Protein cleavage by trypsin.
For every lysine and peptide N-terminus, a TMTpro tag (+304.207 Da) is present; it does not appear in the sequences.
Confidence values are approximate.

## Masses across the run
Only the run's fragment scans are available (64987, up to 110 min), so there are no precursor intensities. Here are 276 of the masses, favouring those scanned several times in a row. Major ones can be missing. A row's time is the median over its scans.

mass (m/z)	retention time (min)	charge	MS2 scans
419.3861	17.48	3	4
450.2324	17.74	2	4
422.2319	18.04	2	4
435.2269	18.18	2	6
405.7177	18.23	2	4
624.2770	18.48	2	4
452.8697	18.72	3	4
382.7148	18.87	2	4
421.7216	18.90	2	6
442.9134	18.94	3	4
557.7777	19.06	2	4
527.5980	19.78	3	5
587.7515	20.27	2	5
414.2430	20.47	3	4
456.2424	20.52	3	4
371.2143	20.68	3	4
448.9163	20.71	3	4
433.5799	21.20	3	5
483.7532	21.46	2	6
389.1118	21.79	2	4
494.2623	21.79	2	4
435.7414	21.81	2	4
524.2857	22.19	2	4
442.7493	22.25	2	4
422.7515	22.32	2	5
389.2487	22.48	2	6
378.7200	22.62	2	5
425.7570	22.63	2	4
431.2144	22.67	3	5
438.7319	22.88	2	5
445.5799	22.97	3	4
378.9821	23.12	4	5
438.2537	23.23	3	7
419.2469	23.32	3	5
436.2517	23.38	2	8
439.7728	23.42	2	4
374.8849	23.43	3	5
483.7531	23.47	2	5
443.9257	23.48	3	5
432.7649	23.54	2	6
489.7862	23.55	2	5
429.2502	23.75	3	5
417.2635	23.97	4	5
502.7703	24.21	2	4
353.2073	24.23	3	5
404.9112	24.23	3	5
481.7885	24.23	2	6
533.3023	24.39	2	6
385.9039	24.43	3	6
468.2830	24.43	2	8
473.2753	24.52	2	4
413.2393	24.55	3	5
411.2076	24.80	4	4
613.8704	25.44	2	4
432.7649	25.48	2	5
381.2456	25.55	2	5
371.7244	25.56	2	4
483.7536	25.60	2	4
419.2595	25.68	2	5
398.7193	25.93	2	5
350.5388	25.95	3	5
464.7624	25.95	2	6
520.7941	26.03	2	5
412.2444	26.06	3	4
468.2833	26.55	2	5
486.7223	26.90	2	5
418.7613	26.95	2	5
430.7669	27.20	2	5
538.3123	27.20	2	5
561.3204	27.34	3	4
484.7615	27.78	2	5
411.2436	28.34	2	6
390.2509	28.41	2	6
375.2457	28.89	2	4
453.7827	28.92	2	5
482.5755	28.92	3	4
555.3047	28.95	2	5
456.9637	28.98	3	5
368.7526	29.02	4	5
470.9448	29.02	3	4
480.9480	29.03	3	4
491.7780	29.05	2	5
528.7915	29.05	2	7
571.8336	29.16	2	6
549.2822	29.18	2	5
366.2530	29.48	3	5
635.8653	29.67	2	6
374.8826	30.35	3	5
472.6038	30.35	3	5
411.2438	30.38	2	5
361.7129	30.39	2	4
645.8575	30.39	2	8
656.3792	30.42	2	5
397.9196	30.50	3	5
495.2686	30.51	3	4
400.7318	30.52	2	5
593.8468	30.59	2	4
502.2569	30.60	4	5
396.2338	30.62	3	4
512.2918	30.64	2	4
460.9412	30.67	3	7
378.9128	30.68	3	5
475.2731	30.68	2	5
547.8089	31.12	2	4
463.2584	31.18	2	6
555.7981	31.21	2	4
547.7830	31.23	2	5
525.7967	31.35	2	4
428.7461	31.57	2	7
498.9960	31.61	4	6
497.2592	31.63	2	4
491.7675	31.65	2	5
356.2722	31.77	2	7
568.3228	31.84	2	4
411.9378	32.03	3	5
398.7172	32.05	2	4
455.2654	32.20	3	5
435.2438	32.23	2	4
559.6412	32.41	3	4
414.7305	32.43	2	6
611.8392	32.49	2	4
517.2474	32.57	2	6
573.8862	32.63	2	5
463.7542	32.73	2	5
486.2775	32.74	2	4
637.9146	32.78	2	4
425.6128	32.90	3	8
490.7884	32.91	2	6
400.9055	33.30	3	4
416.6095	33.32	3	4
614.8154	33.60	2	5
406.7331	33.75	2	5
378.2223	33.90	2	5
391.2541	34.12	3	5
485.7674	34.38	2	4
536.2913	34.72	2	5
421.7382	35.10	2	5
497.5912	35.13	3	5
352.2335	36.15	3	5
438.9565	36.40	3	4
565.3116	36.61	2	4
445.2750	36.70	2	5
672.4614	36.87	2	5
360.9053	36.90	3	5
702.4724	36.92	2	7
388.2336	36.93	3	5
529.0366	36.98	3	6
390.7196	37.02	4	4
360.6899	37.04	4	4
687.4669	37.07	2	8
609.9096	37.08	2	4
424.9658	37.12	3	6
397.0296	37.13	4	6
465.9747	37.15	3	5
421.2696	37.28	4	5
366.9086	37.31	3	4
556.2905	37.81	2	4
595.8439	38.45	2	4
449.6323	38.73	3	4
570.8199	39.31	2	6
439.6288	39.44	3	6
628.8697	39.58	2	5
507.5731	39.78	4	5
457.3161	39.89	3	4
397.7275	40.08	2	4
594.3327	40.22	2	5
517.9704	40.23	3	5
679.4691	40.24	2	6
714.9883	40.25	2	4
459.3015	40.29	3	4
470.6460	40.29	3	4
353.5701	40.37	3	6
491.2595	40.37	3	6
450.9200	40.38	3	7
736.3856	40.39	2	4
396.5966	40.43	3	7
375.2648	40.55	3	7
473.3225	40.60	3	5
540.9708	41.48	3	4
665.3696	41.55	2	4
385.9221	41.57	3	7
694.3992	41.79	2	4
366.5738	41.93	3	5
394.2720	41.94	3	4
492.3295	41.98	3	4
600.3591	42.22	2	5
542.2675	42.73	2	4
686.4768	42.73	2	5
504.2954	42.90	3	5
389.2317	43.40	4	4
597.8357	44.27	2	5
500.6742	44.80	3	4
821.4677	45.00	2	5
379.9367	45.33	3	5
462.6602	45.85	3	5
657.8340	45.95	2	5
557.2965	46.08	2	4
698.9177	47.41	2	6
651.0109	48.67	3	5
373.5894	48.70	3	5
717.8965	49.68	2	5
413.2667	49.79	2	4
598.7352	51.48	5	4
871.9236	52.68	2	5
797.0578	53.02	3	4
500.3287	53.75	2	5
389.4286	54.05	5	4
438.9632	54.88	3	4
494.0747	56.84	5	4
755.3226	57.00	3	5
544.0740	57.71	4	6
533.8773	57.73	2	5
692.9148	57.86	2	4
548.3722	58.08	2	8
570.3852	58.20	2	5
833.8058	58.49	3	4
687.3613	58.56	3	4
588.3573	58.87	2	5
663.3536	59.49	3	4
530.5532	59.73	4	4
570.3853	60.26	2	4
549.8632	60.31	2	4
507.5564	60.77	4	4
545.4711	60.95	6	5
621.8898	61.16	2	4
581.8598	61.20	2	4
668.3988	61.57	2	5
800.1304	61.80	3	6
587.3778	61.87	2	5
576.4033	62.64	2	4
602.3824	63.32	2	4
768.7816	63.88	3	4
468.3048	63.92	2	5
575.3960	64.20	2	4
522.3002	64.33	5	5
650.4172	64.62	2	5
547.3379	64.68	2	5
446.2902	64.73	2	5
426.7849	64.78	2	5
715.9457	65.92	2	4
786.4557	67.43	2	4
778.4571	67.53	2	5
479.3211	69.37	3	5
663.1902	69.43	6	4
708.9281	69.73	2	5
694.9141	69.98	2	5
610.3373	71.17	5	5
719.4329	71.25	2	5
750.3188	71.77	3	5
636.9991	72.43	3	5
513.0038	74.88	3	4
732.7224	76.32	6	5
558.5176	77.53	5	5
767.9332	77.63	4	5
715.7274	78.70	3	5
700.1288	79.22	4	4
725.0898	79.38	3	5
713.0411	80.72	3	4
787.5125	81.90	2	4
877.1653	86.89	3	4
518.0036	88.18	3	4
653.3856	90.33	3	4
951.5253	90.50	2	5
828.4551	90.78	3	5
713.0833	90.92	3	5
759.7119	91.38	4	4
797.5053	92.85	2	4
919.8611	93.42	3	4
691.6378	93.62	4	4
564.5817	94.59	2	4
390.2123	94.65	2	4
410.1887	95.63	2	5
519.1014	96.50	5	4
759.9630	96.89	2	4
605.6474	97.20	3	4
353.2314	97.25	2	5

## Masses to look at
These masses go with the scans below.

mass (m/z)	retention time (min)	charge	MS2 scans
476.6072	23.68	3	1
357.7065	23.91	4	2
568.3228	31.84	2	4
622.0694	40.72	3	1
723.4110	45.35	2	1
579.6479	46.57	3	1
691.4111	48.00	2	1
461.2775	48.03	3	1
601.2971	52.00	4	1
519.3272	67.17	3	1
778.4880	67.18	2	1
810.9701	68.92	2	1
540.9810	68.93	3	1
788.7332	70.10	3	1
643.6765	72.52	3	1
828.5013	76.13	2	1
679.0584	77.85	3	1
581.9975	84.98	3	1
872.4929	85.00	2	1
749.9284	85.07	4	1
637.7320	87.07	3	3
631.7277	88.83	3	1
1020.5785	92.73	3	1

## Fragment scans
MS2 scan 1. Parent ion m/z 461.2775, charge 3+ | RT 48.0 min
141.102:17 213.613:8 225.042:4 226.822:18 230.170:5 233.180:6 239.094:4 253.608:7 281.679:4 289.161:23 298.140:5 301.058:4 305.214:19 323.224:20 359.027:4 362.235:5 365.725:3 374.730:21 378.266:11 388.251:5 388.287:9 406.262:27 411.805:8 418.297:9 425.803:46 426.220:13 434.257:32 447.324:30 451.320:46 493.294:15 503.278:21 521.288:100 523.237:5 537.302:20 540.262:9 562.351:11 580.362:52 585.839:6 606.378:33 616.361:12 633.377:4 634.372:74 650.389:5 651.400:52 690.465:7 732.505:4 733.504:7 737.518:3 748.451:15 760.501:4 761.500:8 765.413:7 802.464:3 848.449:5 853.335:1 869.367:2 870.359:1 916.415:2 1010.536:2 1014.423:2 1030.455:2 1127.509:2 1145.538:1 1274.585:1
Call: ESLPAEK (secure)
Ions assigned: 521.288 b2; 634.372 b3; 651.400 y3; 580.362 y2; 451.320 y1; 606.378 a3; 434.257 b1; 406.262 a1; 503.278 b2-H2O; 374.730 y4^2; 305.214 whole tag; 493.294 a2; 748.451 y4; 616.361 b3-H2O; 562.351 y2-H2O; 298.140 int. PAE; 281.679 y2-H2O^2; 802.464 b5; 365.725 y4-H2O^2

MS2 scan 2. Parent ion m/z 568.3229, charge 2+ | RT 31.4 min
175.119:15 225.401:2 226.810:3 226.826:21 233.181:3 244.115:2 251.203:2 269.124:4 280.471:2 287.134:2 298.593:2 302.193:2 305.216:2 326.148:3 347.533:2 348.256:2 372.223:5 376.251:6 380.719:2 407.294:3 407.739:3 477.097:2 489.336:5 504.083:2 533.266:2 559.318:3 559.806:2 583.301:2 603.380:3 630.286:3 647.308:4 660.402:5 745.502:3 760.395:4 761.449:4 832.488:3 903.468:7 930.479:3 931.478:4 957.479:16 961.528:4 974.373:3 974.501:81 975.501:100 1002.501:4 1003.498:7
Call: AINGTAER (secure)
Ions assigned: 175.119 y1; 376.251 b1; 489.336 b2; 660.402 b4; 760.395 y7; 961.528 b7; 647.308 y6; 761.449 b5; 630.286 y6-NH3; 832.488 b6; 603.380 b3; 559.318 p-H2O^2; 305.216 whole tag; 287.134 y2-NH3; 533.266 y5; 559.806 p-NH3^2; 348.256 a1

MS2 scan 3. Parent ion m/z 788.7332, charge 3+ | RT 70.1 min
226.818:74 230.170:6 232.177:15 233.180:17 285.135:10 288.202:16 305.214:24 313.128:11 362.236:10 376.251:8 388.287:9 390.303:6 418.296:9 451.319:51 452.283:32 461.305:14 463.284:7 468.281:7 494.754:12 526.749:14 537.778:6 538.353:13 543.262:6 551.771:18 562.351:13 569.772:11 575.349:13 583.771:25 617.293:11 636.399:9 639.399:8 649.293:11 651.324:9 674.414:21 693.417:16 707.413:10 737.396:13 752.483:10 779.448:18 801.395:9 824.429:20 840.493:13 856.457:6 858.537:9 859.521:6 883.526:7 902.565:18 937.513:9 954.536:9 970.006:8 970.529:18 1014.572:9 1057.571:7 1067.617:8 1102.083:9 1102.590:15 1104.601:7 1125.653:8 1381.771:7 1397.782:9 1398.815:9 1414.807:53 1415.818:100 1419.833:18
Call: YWM[+15.9949]HNNMLNFGGQK (secure)
Ions assigned: 451.319 y1; 583.771 b6^2; 305.214 whole tag; 693.417 y4; 526.749 b5^2; 562.351 y2-NH3; 840.493 y5; 737.396 b3-CH4SO; 649.293 b7^2; 636.399 y3; 954.536 y6; 937.513 y6-NH3; 801.395 b3; 1067.617 y7; 468.281 b1

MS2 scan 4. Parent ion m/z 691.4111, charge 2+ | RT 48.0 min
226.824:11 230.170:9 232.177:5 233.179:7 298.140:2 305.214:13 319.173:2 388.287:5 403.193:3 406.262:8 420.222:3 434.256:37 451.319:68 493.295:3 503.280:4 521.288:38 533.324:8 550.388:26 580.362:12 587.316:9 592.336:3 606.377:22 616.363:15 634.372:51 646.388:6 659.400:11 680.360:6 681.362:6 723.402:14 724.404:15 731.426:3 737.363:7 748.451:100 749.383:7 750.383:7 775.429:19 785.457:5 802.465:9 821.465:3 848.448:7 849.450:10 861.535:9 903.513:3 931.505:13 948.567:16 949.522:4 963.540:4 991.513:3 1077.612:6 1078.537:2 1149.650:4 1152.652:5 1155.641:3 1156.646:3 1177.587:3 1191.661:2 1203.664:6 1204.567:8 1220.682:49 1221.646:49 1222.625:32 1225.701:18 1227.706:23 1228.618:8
The same neutral mass as scan 1, in a different charge state and at about the same time. Recurring here: scan 1's b1, b2, b3, b5, y1, y2 and y4.
Call: ESLPAEK (secure)
Ions assigned: 748.451 y4; 451.319 y1; 634.372 b3; 521.288 b2; 434.256 b1; 606.377 a3; 948.567 y6; 616.363 b3-H2O; 931.505 b6; 305.214 whole tag; 580.362 y2; 861.535 y5; 802.465 b5; 406.262 a1; 503.280 b2-H2O; 493.295 a2; 731.426 b4; 903.513 a6; 298.140 int. PAE

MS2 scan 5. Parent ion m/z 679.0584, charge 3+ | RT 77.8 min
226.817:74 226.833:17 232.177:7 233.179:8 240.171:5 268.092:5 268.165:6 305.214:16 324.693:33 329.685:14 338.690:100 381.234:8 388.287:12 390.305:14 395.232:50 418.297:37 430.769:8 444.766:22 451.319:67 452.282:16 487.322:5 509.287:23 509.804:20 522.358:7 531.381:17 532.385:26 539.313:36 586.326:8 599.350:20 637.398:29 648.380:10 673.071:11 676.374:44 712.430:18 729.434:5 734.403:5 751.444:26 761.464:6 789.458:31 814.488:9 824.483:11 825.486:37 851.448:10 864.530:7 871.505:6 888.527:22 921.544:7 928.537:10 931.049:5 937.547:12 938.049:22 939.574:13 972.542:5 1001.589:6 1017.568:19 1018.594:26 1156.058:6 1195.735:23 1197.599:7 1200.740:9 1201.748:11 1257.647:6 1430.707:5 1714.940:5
Call: FSHLVEPGLNWK (secure)
Ions assigned: 338.690 b3^2; 451.319 y1; 395.232 b4^2; 676.374 b3; 539.313 b2; 789.458 b4; 637.398 y2; 1018.594 y6; 751.444 y3; 509.287 b6^2; 444.766 b5^2; 888.527 b5; 509.804 y6^2; 1017.568 b6; 305.214 whole tag; 452.282 b1; 329.685 b3-H2O^2; 648.380 a3; 586.326 b8^2; 864.530 y4; 921.544 y5; 761.464 a4; 268.165 int. PGL

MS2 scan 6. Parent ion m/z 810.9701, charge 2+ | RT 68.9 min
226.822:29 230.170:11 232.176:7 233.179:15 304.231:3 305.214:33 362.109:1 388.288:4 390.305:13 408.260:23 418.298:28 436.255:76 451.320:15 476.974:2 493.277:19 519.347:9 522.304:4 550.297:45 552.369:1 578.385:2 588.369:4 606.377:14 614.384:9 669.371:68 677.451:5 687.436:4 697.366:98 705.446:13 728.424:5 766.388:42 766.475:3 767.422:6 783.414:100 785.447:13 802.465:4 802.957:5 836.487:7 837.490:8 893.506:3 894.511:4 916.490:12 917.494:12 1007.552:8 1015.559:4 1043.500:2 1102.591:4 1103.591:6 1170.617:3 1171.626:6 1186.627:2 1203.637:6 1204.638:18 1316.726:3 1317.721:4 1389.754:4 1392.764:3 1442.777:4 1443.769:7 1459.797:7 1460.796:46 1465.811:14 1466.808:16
Call: ITSVMGNYK (secure)
Ions assigned: 305.214 whole tag; 418.298 b1; 451.320 y1; 606.377 b3; 785.447 y4; 390.305 a1; 705.446 b4; 917.494 y5 isotope; 916.490 y5; 614.384 y2; 519.347 b2; 1007.552 b7; 836.487 b5; 1203.637 y8; 728.424 y3; 677.451 a4; 588.369 b3-H2O; 687.436 b4-H2O; 1015.559 y6; 1102.591 y7; 1170.617 b8; 893.506 b6; 578.385 a3

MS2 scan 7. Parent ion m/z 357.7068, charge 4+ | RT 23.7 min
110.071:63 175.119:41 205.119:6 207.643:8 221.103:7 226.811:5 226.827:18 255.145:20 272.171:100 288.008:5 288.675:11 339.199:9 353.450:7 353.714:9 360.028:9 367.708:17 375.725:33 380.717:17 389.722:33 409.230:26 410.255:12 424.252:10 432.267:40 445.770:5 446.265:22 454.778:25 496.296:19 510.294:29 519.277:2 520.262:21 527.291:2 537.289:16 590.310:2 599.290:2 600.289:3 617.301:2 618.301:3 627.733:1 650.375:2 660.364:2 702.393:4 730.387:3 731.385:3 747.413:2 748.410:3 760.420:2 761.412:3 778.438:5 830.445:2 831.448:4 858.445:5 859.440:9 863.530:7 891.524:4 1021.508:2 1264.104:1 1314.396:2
Call: RDTTLQHPR (secure)
Ions assigned: 272.171 y2; 110.071 Imm-H; 175.119 y1; 389.722 b4^2; 510.294 b6^2; 409.230 y3; 446.265 b5^2; 520.262 y4-NH3; 255.145 y2-NH3; 380.717 b4-H2O^2; 537.289 y4; 288.675 b2^2; 339.199 b3^2; 863.530 a5; 353.450 p-NH3^4; 205.119 y3^2; 778.438 b4; 891.524 b5; 761.412 b4-NH3; 519.277 y4-H2O; 760.420 b4-H2O; 650.375 y5; 660.364 b3-NH3

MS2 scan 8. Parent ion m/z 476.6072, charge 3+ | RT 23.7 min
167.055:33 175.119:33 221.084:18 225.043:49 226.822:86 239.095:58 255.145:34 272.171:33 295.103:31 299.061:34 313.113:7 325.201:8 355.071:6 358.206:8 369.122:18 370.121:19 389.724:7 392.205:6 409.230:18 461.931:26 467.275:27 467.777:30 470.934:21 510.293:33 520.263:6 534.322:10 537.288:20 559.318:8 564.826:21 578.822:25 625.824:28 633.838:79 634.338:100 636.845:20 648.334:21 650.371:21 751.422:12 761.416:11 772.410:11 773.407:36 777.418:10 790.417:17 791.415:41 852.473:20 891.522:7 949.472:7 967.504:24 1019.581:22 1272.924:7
The same neutral mass as scan 7, at another charge and at about the same time. Recurring here: that scan's b4^2, b5, b6^2, y1, y2, y3, y4 and y5.
Call: RDTTLQHPR (secure)
Ions assigned: 255.145 y2-NH3; 510.293 b6^2; 272.171 y2; 175.119 y1; 578.822 b7^2; 1019.581 b6; 470.934 p-NH3^3; 650.371 y5; 852.473 y7; 537.288 y4; 409.230 y3; 751.422 y6; 761.416 b4-NH3; 559.318 b2-NH3; 891.522 b5; 389.724 b4^2; 520.263 y4-NH3; 392.205 y3-NH3

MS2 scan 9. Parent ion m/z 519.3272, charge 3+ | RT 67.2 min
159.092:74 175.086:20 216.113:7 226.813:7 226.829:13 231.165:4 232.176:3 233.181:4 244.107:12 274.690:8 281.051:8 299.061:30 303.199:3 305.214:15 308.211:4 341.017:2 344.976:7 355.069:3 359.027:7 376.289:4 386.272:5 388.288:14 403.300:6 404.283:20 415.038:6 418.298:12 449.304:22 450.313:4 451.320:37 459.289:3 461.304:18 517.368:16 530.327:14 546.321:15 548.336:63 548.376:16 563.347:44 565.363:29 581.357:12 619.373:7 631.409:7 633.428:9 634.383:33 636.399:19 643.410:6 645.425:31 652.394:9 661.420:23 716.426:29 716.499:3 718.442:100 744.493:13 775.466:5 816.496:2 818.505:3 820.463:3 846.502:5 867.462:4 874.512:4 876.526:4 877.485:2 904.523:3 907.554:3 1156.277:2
Call: LVQVYTPK (secure)
Ions assigned: 451.320 y1; 645.425 b3; 517.368 b2; 548.376 y2; 305.214 whole tag; 744.493 b4; 418.298 b1; 274.690 y2^2; 631.409 y3-H2O; 716.499 a4; 907.554 b5

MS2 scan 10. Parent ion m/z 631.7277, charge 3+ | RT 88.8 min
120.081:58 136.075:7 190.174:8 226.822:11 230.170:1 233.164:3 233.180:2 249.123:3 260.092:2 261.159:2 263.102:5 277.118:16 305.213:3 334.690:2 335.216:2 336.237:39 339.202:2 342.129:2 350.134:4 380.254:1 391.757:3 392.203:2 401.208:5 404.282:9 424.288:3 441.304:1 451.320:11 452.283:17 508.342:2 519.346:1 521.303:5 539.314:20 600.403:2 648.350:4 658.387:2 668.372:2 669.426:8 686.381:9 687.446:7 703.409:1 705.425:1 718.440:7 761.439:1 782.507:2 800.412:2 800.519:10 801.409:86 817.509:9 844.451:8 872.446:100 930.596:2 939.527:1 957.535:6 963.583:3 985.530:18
Call: VPVSIYLVN[-17.0265]GIK (uncertain)
Ions assigned: 451.320 y1; 800.519 b5; 817.509 y5; 404.282 b1; 669.426 b4-H2O; 718.440 y4; 136.075 Imm-Y; 963.583 b6; 305.213 whole tag; 600.403 b3; 782.507 b5-H2O; 930.596 y6

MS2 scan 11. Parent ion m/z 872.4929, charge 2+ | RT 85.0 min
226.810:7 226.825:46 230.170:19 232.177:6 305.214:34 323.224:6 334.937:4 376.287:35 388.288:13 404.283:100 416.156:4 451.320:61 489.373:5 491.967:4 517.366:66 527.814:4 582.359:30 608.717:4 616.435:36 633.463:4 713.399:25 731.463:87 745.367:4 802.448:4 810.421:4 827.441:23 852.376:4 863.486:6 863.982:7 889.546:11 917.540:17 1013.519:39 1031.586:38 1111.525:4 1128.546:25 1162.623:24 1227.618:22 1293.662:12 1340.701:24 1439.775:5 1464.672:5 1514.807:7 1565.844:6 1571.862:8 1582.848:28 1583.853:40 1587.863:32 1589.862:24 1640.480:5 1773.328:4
Call: VIVDWNMMK (secure)
Ions assigned: 404.283 b1; 731.463 b4; 517.366 b2; 451.320 y1; 1013.519 y5; 1031.586 b6; 616.435 b3; 376.287 a1; 305.214 whole tag; 582.359 y2; 713.399 y3; 1128.546 y6; 1340.701 y8; 1162.623 b7; 827.441 y4; 1227.618 y7; 917.540 b5; 1293.662 b8; 889.546 a5; 863.982 p-NH3^2; 863.486 p-H2O^2; 489.373 a2; 810.421 y4-NH3; 1111.525 y6-NH3; 416.156 int. DWN

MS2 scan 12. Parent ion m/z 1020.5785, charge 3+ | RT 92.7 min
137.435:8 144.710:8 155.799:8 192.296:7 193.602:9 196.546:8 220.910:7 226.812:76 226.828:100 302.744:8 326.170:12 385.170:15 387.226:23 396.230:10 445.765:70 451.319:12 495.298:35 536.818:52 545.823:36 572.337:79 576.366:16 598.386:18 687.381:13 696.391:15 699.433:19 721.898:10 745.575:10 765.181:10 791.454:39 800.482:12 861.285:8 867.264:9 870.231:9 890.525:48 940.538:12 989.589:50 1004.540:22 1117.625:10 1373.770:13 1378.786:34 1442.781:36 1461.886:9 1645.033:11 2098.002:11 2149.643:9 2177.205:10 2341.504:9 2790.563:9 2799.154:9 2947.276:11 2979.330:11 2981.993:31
Call: SAISQVVTAETLLPIDLGM[+15.9949]TTFK (secure)
Ions assigned: 989.589 b7; 890.525 b6; 791.454 b5; 1442.781 y10; 1378.786 y10-CH4SO; 1004.540 y6; 699.433 y3; 598.386 y2; 576.366 b3; 1373.770 b11-H2O; 326.170 int. PID; 451.319 y1; 940.538 y6-CH4SO; 800.482 y4; 1117.625 y7; 721.898 y10^2

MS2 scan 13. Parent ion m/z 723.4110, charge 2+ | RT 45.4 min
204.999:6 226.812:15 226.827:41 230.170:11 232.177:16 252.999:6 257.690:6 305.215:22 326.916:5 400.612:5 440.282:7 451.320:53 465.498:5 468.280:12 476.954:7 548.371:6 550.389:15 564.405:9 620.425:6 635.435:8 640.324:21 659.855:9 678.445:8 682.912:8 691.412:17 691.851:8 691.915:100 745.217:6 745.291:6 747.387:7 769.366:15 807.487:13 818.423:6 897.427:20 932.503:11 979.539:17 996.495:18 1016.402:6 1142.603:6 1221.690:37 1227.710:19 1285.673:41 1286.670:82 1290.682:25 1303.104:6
Call: none found
Seems to contain ions of: YGDEQVK (2+, m/z 723.91): 451.320 y1; 550.389 y2; 640.324 b3; 678.445 y3; 769.366 b4; 807.487 y4; 897.427 b5; 979.539 y6; 996.495 b6

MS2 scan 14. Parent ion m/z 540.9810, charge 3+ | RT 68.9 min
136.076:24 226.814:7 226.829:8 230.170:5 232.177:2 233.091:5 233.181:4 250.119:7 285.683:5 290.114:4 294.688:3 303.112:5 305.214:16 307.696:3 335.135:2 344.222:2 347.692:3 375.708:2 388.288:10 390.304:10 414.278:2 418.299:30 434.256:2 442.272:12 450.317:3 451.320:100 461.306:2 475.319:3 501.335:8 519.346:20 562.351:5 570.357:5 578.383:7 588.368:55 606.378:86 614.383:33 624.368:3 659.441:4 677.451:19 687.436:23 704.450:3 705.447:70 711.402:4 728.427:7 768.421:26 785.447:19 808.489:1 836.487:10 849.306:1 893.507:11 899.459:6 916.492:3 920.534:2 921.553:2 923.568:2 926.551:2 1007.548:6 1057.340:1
The same neutral mass as scan 6, at another charge and at about the same time. Shared peaks include scan 6's b5, b6, b7, y1, y2, y3, y4 and y5.
Call: ITSVMGNYK (secure)
Ions assigned: 451.320 y1; 606.378 b3; 705.447 b4; 588.368 b3-H2O; 614.383 y2; 418.299 b1; 768.421 y4-NH3; 136.076 Imm-Y; 687.436 b4-H2O; 519.346 b2; 785.447 y4; 677.451 a4; 305.214 whole tag; 893.507 b6; 836.487 b5; 390.304 a1; 501.335 b2-H2O; 728.427 y3; 578.383 a3; 899.459 y5-NH3; 1007.548 b7; 303.112 int. MGN; 711.402 y3-NH3; 916.492 y5; 307.696 y2^2; 335.135 int. GNY; 808.489 a5

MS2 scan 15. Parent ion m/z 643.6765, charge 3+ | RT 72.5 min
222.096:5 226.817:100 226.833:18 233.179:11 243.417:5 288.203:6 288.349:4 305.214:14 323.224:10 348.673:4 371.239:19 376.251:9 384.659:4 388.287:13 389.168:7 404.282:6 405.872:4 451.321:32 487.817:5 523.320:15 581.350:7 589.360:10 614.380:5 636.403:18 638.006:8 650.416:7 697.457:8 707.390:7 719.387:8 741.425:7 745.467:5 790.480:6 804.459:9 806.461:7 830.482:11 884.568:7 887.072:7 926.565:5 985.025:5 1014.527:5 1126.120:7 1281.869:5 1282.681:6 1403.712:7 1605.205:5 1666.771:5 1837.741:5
Call: unknown

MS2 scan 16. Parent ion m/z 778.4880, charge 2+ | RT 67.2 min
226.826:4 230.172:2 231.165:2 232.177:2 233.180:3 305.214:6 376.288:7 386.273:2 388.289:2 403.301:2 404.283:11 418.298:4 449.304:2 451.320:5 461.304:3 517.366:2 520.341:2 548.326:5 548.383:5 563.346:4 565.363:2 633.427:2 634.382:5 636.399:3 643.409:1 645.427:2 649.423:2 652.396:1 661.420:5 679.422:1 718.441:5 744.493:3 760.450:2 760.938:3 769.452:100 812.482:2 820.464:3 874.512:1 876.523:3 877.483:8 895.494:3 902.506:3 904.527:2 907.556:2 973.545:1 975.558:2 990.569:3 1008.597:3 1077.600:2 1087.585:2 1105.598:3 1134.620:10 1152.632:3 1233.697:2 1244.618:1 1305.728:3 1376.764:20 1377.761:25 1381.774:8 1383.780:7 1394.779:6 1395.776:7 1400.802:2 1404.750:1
The same neutral mass as scan 9, in a different charge state and at about the same time. Shared peaks include that scan's b1, b2, b3, b4, b5 and y1.
Call: LVQVYTPK (probable)
Ions assigned: 305.214 whole tag; 451.320 y1; 418.298 b1; 1008.597 b6; 744.493 b4; 907.556 b5; 645.427 b3; 517.366 b2; 649.423 y3; 812.482 y4

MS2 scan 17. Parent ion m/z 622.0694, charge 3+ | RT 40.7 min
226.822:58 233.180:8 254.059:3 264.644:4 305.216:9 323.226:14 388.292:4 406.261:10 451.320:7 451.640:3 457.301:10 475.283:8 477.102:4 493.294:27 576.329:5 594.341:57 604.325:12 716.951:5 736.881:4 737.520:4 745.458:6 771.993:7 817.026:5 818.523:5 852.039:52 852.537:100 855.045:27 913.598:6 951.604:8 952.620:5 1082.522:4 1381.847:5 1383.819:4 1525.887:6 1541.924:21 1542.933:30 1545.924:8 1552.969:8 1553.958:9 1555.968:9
Call: unknown

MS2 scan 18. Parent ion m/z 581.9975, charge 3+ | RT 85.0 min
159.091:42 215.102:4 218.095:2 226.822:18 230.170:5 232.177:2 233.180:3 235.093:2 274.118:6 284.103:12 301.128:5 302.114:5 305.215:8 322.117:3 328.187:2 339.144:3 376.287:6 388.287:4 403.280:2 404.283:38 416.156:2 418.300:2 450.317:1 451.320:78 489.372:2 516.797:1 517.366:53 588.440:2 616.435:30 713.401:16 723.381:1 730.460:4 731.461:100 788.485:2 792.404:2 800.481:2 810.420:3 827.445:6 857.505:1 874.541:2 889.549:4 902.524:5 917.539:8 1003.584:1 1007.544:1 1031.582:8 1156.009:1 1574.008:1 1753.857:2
The same neutral mass as scan 11, at another charge and at about the same time. Recurring here: scan 11's b2, b3, b4, b5, b6, y1, y3 and y4.
Call: VIVDWNMMK (secure)
Ions assigned: 731.461 b4; 451.320 y1; 517.366 b2; 159.091 Imm-W; 404.283 b1; 616.435 b3; 713.401 y3; 1031.582 b6; 917.539 b5; 305.215 whole tag; 274.118 int. DW-CO; 376.287 a1; 827.445 y4; 301.128 int. WN; 302.114 int. DW; 215.102 int. VD; 889.549 a5; 810.420 y4-NH3; 588.440 a3; 328.187 int. IVD; 416.156 int. DWN; 489.372 a2; 1003.584 a6

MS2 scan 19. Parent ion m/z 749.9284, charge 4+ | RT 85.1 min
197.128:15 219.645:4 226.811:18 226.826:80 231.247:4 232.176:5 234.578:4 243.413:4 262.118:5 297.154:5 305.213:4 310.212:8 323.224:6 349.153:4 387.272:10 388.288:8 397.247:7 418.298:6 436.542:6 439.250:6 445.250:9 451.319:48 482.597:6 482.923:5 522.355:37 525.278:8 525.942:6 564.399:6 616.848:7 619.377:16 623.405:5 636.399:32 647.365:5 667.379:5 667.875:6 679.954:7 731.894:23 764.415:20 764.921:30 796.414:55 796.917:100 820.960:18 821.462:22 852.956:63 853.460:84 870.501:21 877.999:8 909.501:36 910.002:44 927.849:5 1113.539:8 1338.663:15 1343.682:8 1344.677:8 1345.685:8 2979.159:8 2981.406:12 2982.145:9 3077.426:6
Call: KM[+15.9949]FSNTEELLPVISFNAK (secure)
Ions assigned: 796.917 b8^2 isotope; 853.460 b9^2 isotope; 852.956 b9^2; 796.414 b8^2; 451.319 y1; 910.002 b10^2 isotope; 522.355 y2; 909.501 b10^2; 636.399 y3; 731.894 b7^2; 870.501 y5; 619.377 y3-NH3; 197.128 int. PV; 310.212 int. LPV; 397.247 int. PVIS; 616.848 b5^2; 667.875 b6^2 isotope; 667.379 b6^2; 262.118 int. FN; 305.213 whole tag

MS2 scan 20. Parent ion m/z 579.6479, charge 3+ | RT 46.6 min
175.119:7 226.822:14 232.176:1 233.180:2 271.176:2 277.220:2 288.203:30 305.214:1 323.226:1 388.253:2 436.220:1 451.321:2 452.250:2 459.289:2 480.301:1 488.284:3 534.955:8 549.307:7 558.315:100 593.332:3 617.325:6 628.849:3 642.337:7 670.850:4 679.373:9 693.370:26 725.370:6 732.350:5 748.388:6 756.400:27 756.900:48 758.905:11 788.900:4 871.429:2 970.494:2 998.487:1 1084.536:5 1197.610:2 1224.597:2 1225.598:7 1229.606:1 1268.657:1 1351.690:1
Call: M[+15.9949]ALGGVRDEAEIR (secure)
Ions assigned: 558.315 p-CH4SO^3; 288.203 y2; 175.119 y1; 725.370 b11^2; 617.325 y5; 1084.536 y10-NH3; 732.350 y6; 488.284 y4; 459.289 b2-CH4SO; 871.429 y7-NH3; 452.250 b1; 271.176 y2-NH3; 970.494 y8-NH3; 305.214 whole tag; 436.220 y7-NH3^2; 1268.657 y12-NH3

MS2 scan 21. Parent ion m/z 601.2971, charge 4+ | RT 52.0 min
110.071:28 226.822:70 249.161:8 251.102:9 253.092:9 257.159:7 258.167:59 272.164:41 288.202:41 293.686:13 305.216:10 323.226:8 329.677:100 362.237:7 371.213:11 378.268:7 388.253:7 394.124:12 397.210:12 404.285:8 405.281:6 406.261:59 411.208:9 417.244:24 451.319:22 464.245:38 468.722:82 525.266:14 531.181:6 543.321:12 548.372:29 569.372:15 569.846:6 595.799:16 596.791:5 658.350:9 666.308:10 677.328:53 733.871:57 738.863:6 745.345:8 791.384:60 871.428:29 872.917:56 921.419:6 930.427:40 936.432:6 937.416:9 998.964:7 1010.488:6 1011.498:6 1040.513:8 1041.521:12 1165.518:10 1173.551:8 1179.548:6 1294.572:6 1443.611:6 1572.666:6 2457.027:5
Call: THDYDLYYRPNQDELR (secure)
Ions assigned: 329.677 b3^2; 468.722 b5^2; 791.384 y12^2; 406.261 b1; 733.871 y11^2; 872.917 y13^2; 677.328 y10^2; 272.164 b2^2; 288.202 y2; 930.427 y14^2; 871.428 y7; 110.071 Imm-H; 417.244 y3; 595.799 y9^2; 525.266 b6^2; 543.321 b2; 394.124 int. DYD; 666.308 y15^3; 305.216 whole tag; 658.350 b3; 411.208 b4^2; 253.092 int. HD; 378.268 a1; 998.964 y15^2; 936.432 b5; 921.419 y14-H2O^2; 531.181 int. HDYD; 596.791 p-H2O^4

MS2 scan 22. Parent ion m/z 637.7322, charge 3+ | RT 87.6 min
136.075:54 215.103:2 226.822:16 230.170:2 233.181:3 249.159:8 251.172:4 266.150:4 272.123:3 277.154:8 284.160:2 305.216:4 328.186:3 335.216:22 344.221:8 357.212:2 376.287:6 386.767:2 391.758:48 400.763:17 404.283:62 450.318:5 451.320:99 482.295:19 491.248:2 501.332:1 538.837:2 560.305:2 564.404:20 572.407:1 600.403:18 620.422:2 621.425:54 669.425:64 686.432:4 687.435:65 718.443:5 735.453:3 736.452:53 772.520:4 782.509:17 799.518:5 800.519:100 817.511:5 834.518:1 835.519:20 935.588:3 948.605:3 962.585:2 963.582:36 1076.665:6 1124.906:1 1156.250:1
Call: VPVSIYLVN[+0.9840]GIK (secure)
Ions assigned: 800.519 b5; 451.320 y1; 687.435 b4; 669.425 b4-H2O; 404.283 b1; 136.075 Imm-Y; 621.425 y3; 736.452 y4; 963.582 b6; 835.519 y5; 564.404 y2; 600.403 b3; 782.509 b5-H2O; 277.154 int. IY; 249.159 int. IY-CO; 376.287 a1; 1076.665 b7; 718.443 y4-H2O; 772.520 a5; 266.150 int. PVS-H2O; 305.216 whole tag; 272.123 int. VN[+0.9840]G; 948.605 y6; 935.588 a6; 328.186 int. LVN[+0.9840]; 215.103 int. VN[+0.9840]; 491.248 int. YLVN[+0.9840]; 284.160 int. PVS; 560.305 int. PVSIY; 501.332 b2; 572.407 a3

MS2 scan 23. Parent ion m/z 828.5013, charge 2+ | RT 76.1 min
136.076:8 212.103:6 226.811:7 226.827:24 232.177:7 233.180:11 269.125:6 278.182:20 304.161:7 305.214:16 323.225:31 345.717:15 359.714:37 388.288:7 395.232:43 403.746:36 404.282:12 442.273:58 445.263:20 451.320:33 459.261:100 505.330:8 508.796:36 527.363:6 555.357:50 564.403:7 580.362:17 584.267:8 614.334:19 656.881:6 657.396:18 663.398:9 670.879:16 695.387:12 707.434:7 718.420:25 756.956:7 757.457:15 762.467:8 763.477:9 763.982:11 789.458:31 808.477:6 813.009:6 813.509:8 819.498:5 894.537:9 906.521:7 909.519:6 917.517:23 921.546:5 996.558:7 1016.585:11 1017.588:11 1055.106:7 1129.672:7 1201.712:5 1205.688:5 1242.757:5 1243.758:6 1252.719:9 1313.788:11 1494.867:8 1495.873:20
Call: VTASVGSWIK (probable)
Ions assigned: 451.320 y1; 305.214 whole tag; 404.282 b1; 894.537 y5; 663.398 b4; 1252.719 y9; 762.467 b5; 505.330 b2; 906.521 b7; 564.403 y2; 1205.688 b9

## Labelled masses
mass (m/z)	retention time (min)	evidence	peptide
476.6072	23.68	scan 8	RDTTLQHPR
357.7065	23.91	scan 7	RDTTLQHPR
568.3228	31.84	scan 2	AINGTAER
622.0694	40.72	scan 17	unlabelled
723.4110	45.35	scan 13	unlabelled
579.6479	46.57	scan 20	M[+15.9949]ALGGVRDEAEIR
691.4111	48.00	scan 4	ESLPAEK
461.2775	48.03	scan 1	ESLPAEK
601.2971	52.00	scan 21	THDYDLYYRPNQDELR
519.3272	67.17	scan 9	LVQVYTPK
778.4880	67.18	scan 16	LVQVYTPK
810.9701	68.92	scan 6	ITSVMGNYK
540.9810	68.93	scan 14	ITSVMGNYK
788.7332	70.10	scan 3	YWM[+15.9949]HNNMLNFGGQK
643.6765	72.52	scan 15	unlabelled
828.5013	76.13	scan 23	VTASVGSWIK
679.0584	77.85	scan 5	FSHLVEPGLNWK
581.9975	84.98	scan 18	VIVDWNMMK
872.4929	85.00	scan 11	VIVDWNMMK
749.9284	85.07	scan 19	KM[+15.9949]FSNTEELLPVISFNAK
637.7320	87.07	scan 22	VPVSIYLVN[+0.9840]GIK
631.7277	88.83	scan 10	VPVSIYLVN[-17.0265]GIK (only a guess)
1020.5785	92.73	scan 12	SAISQVVTAETLLPIDLGM[+15.9949]TTFK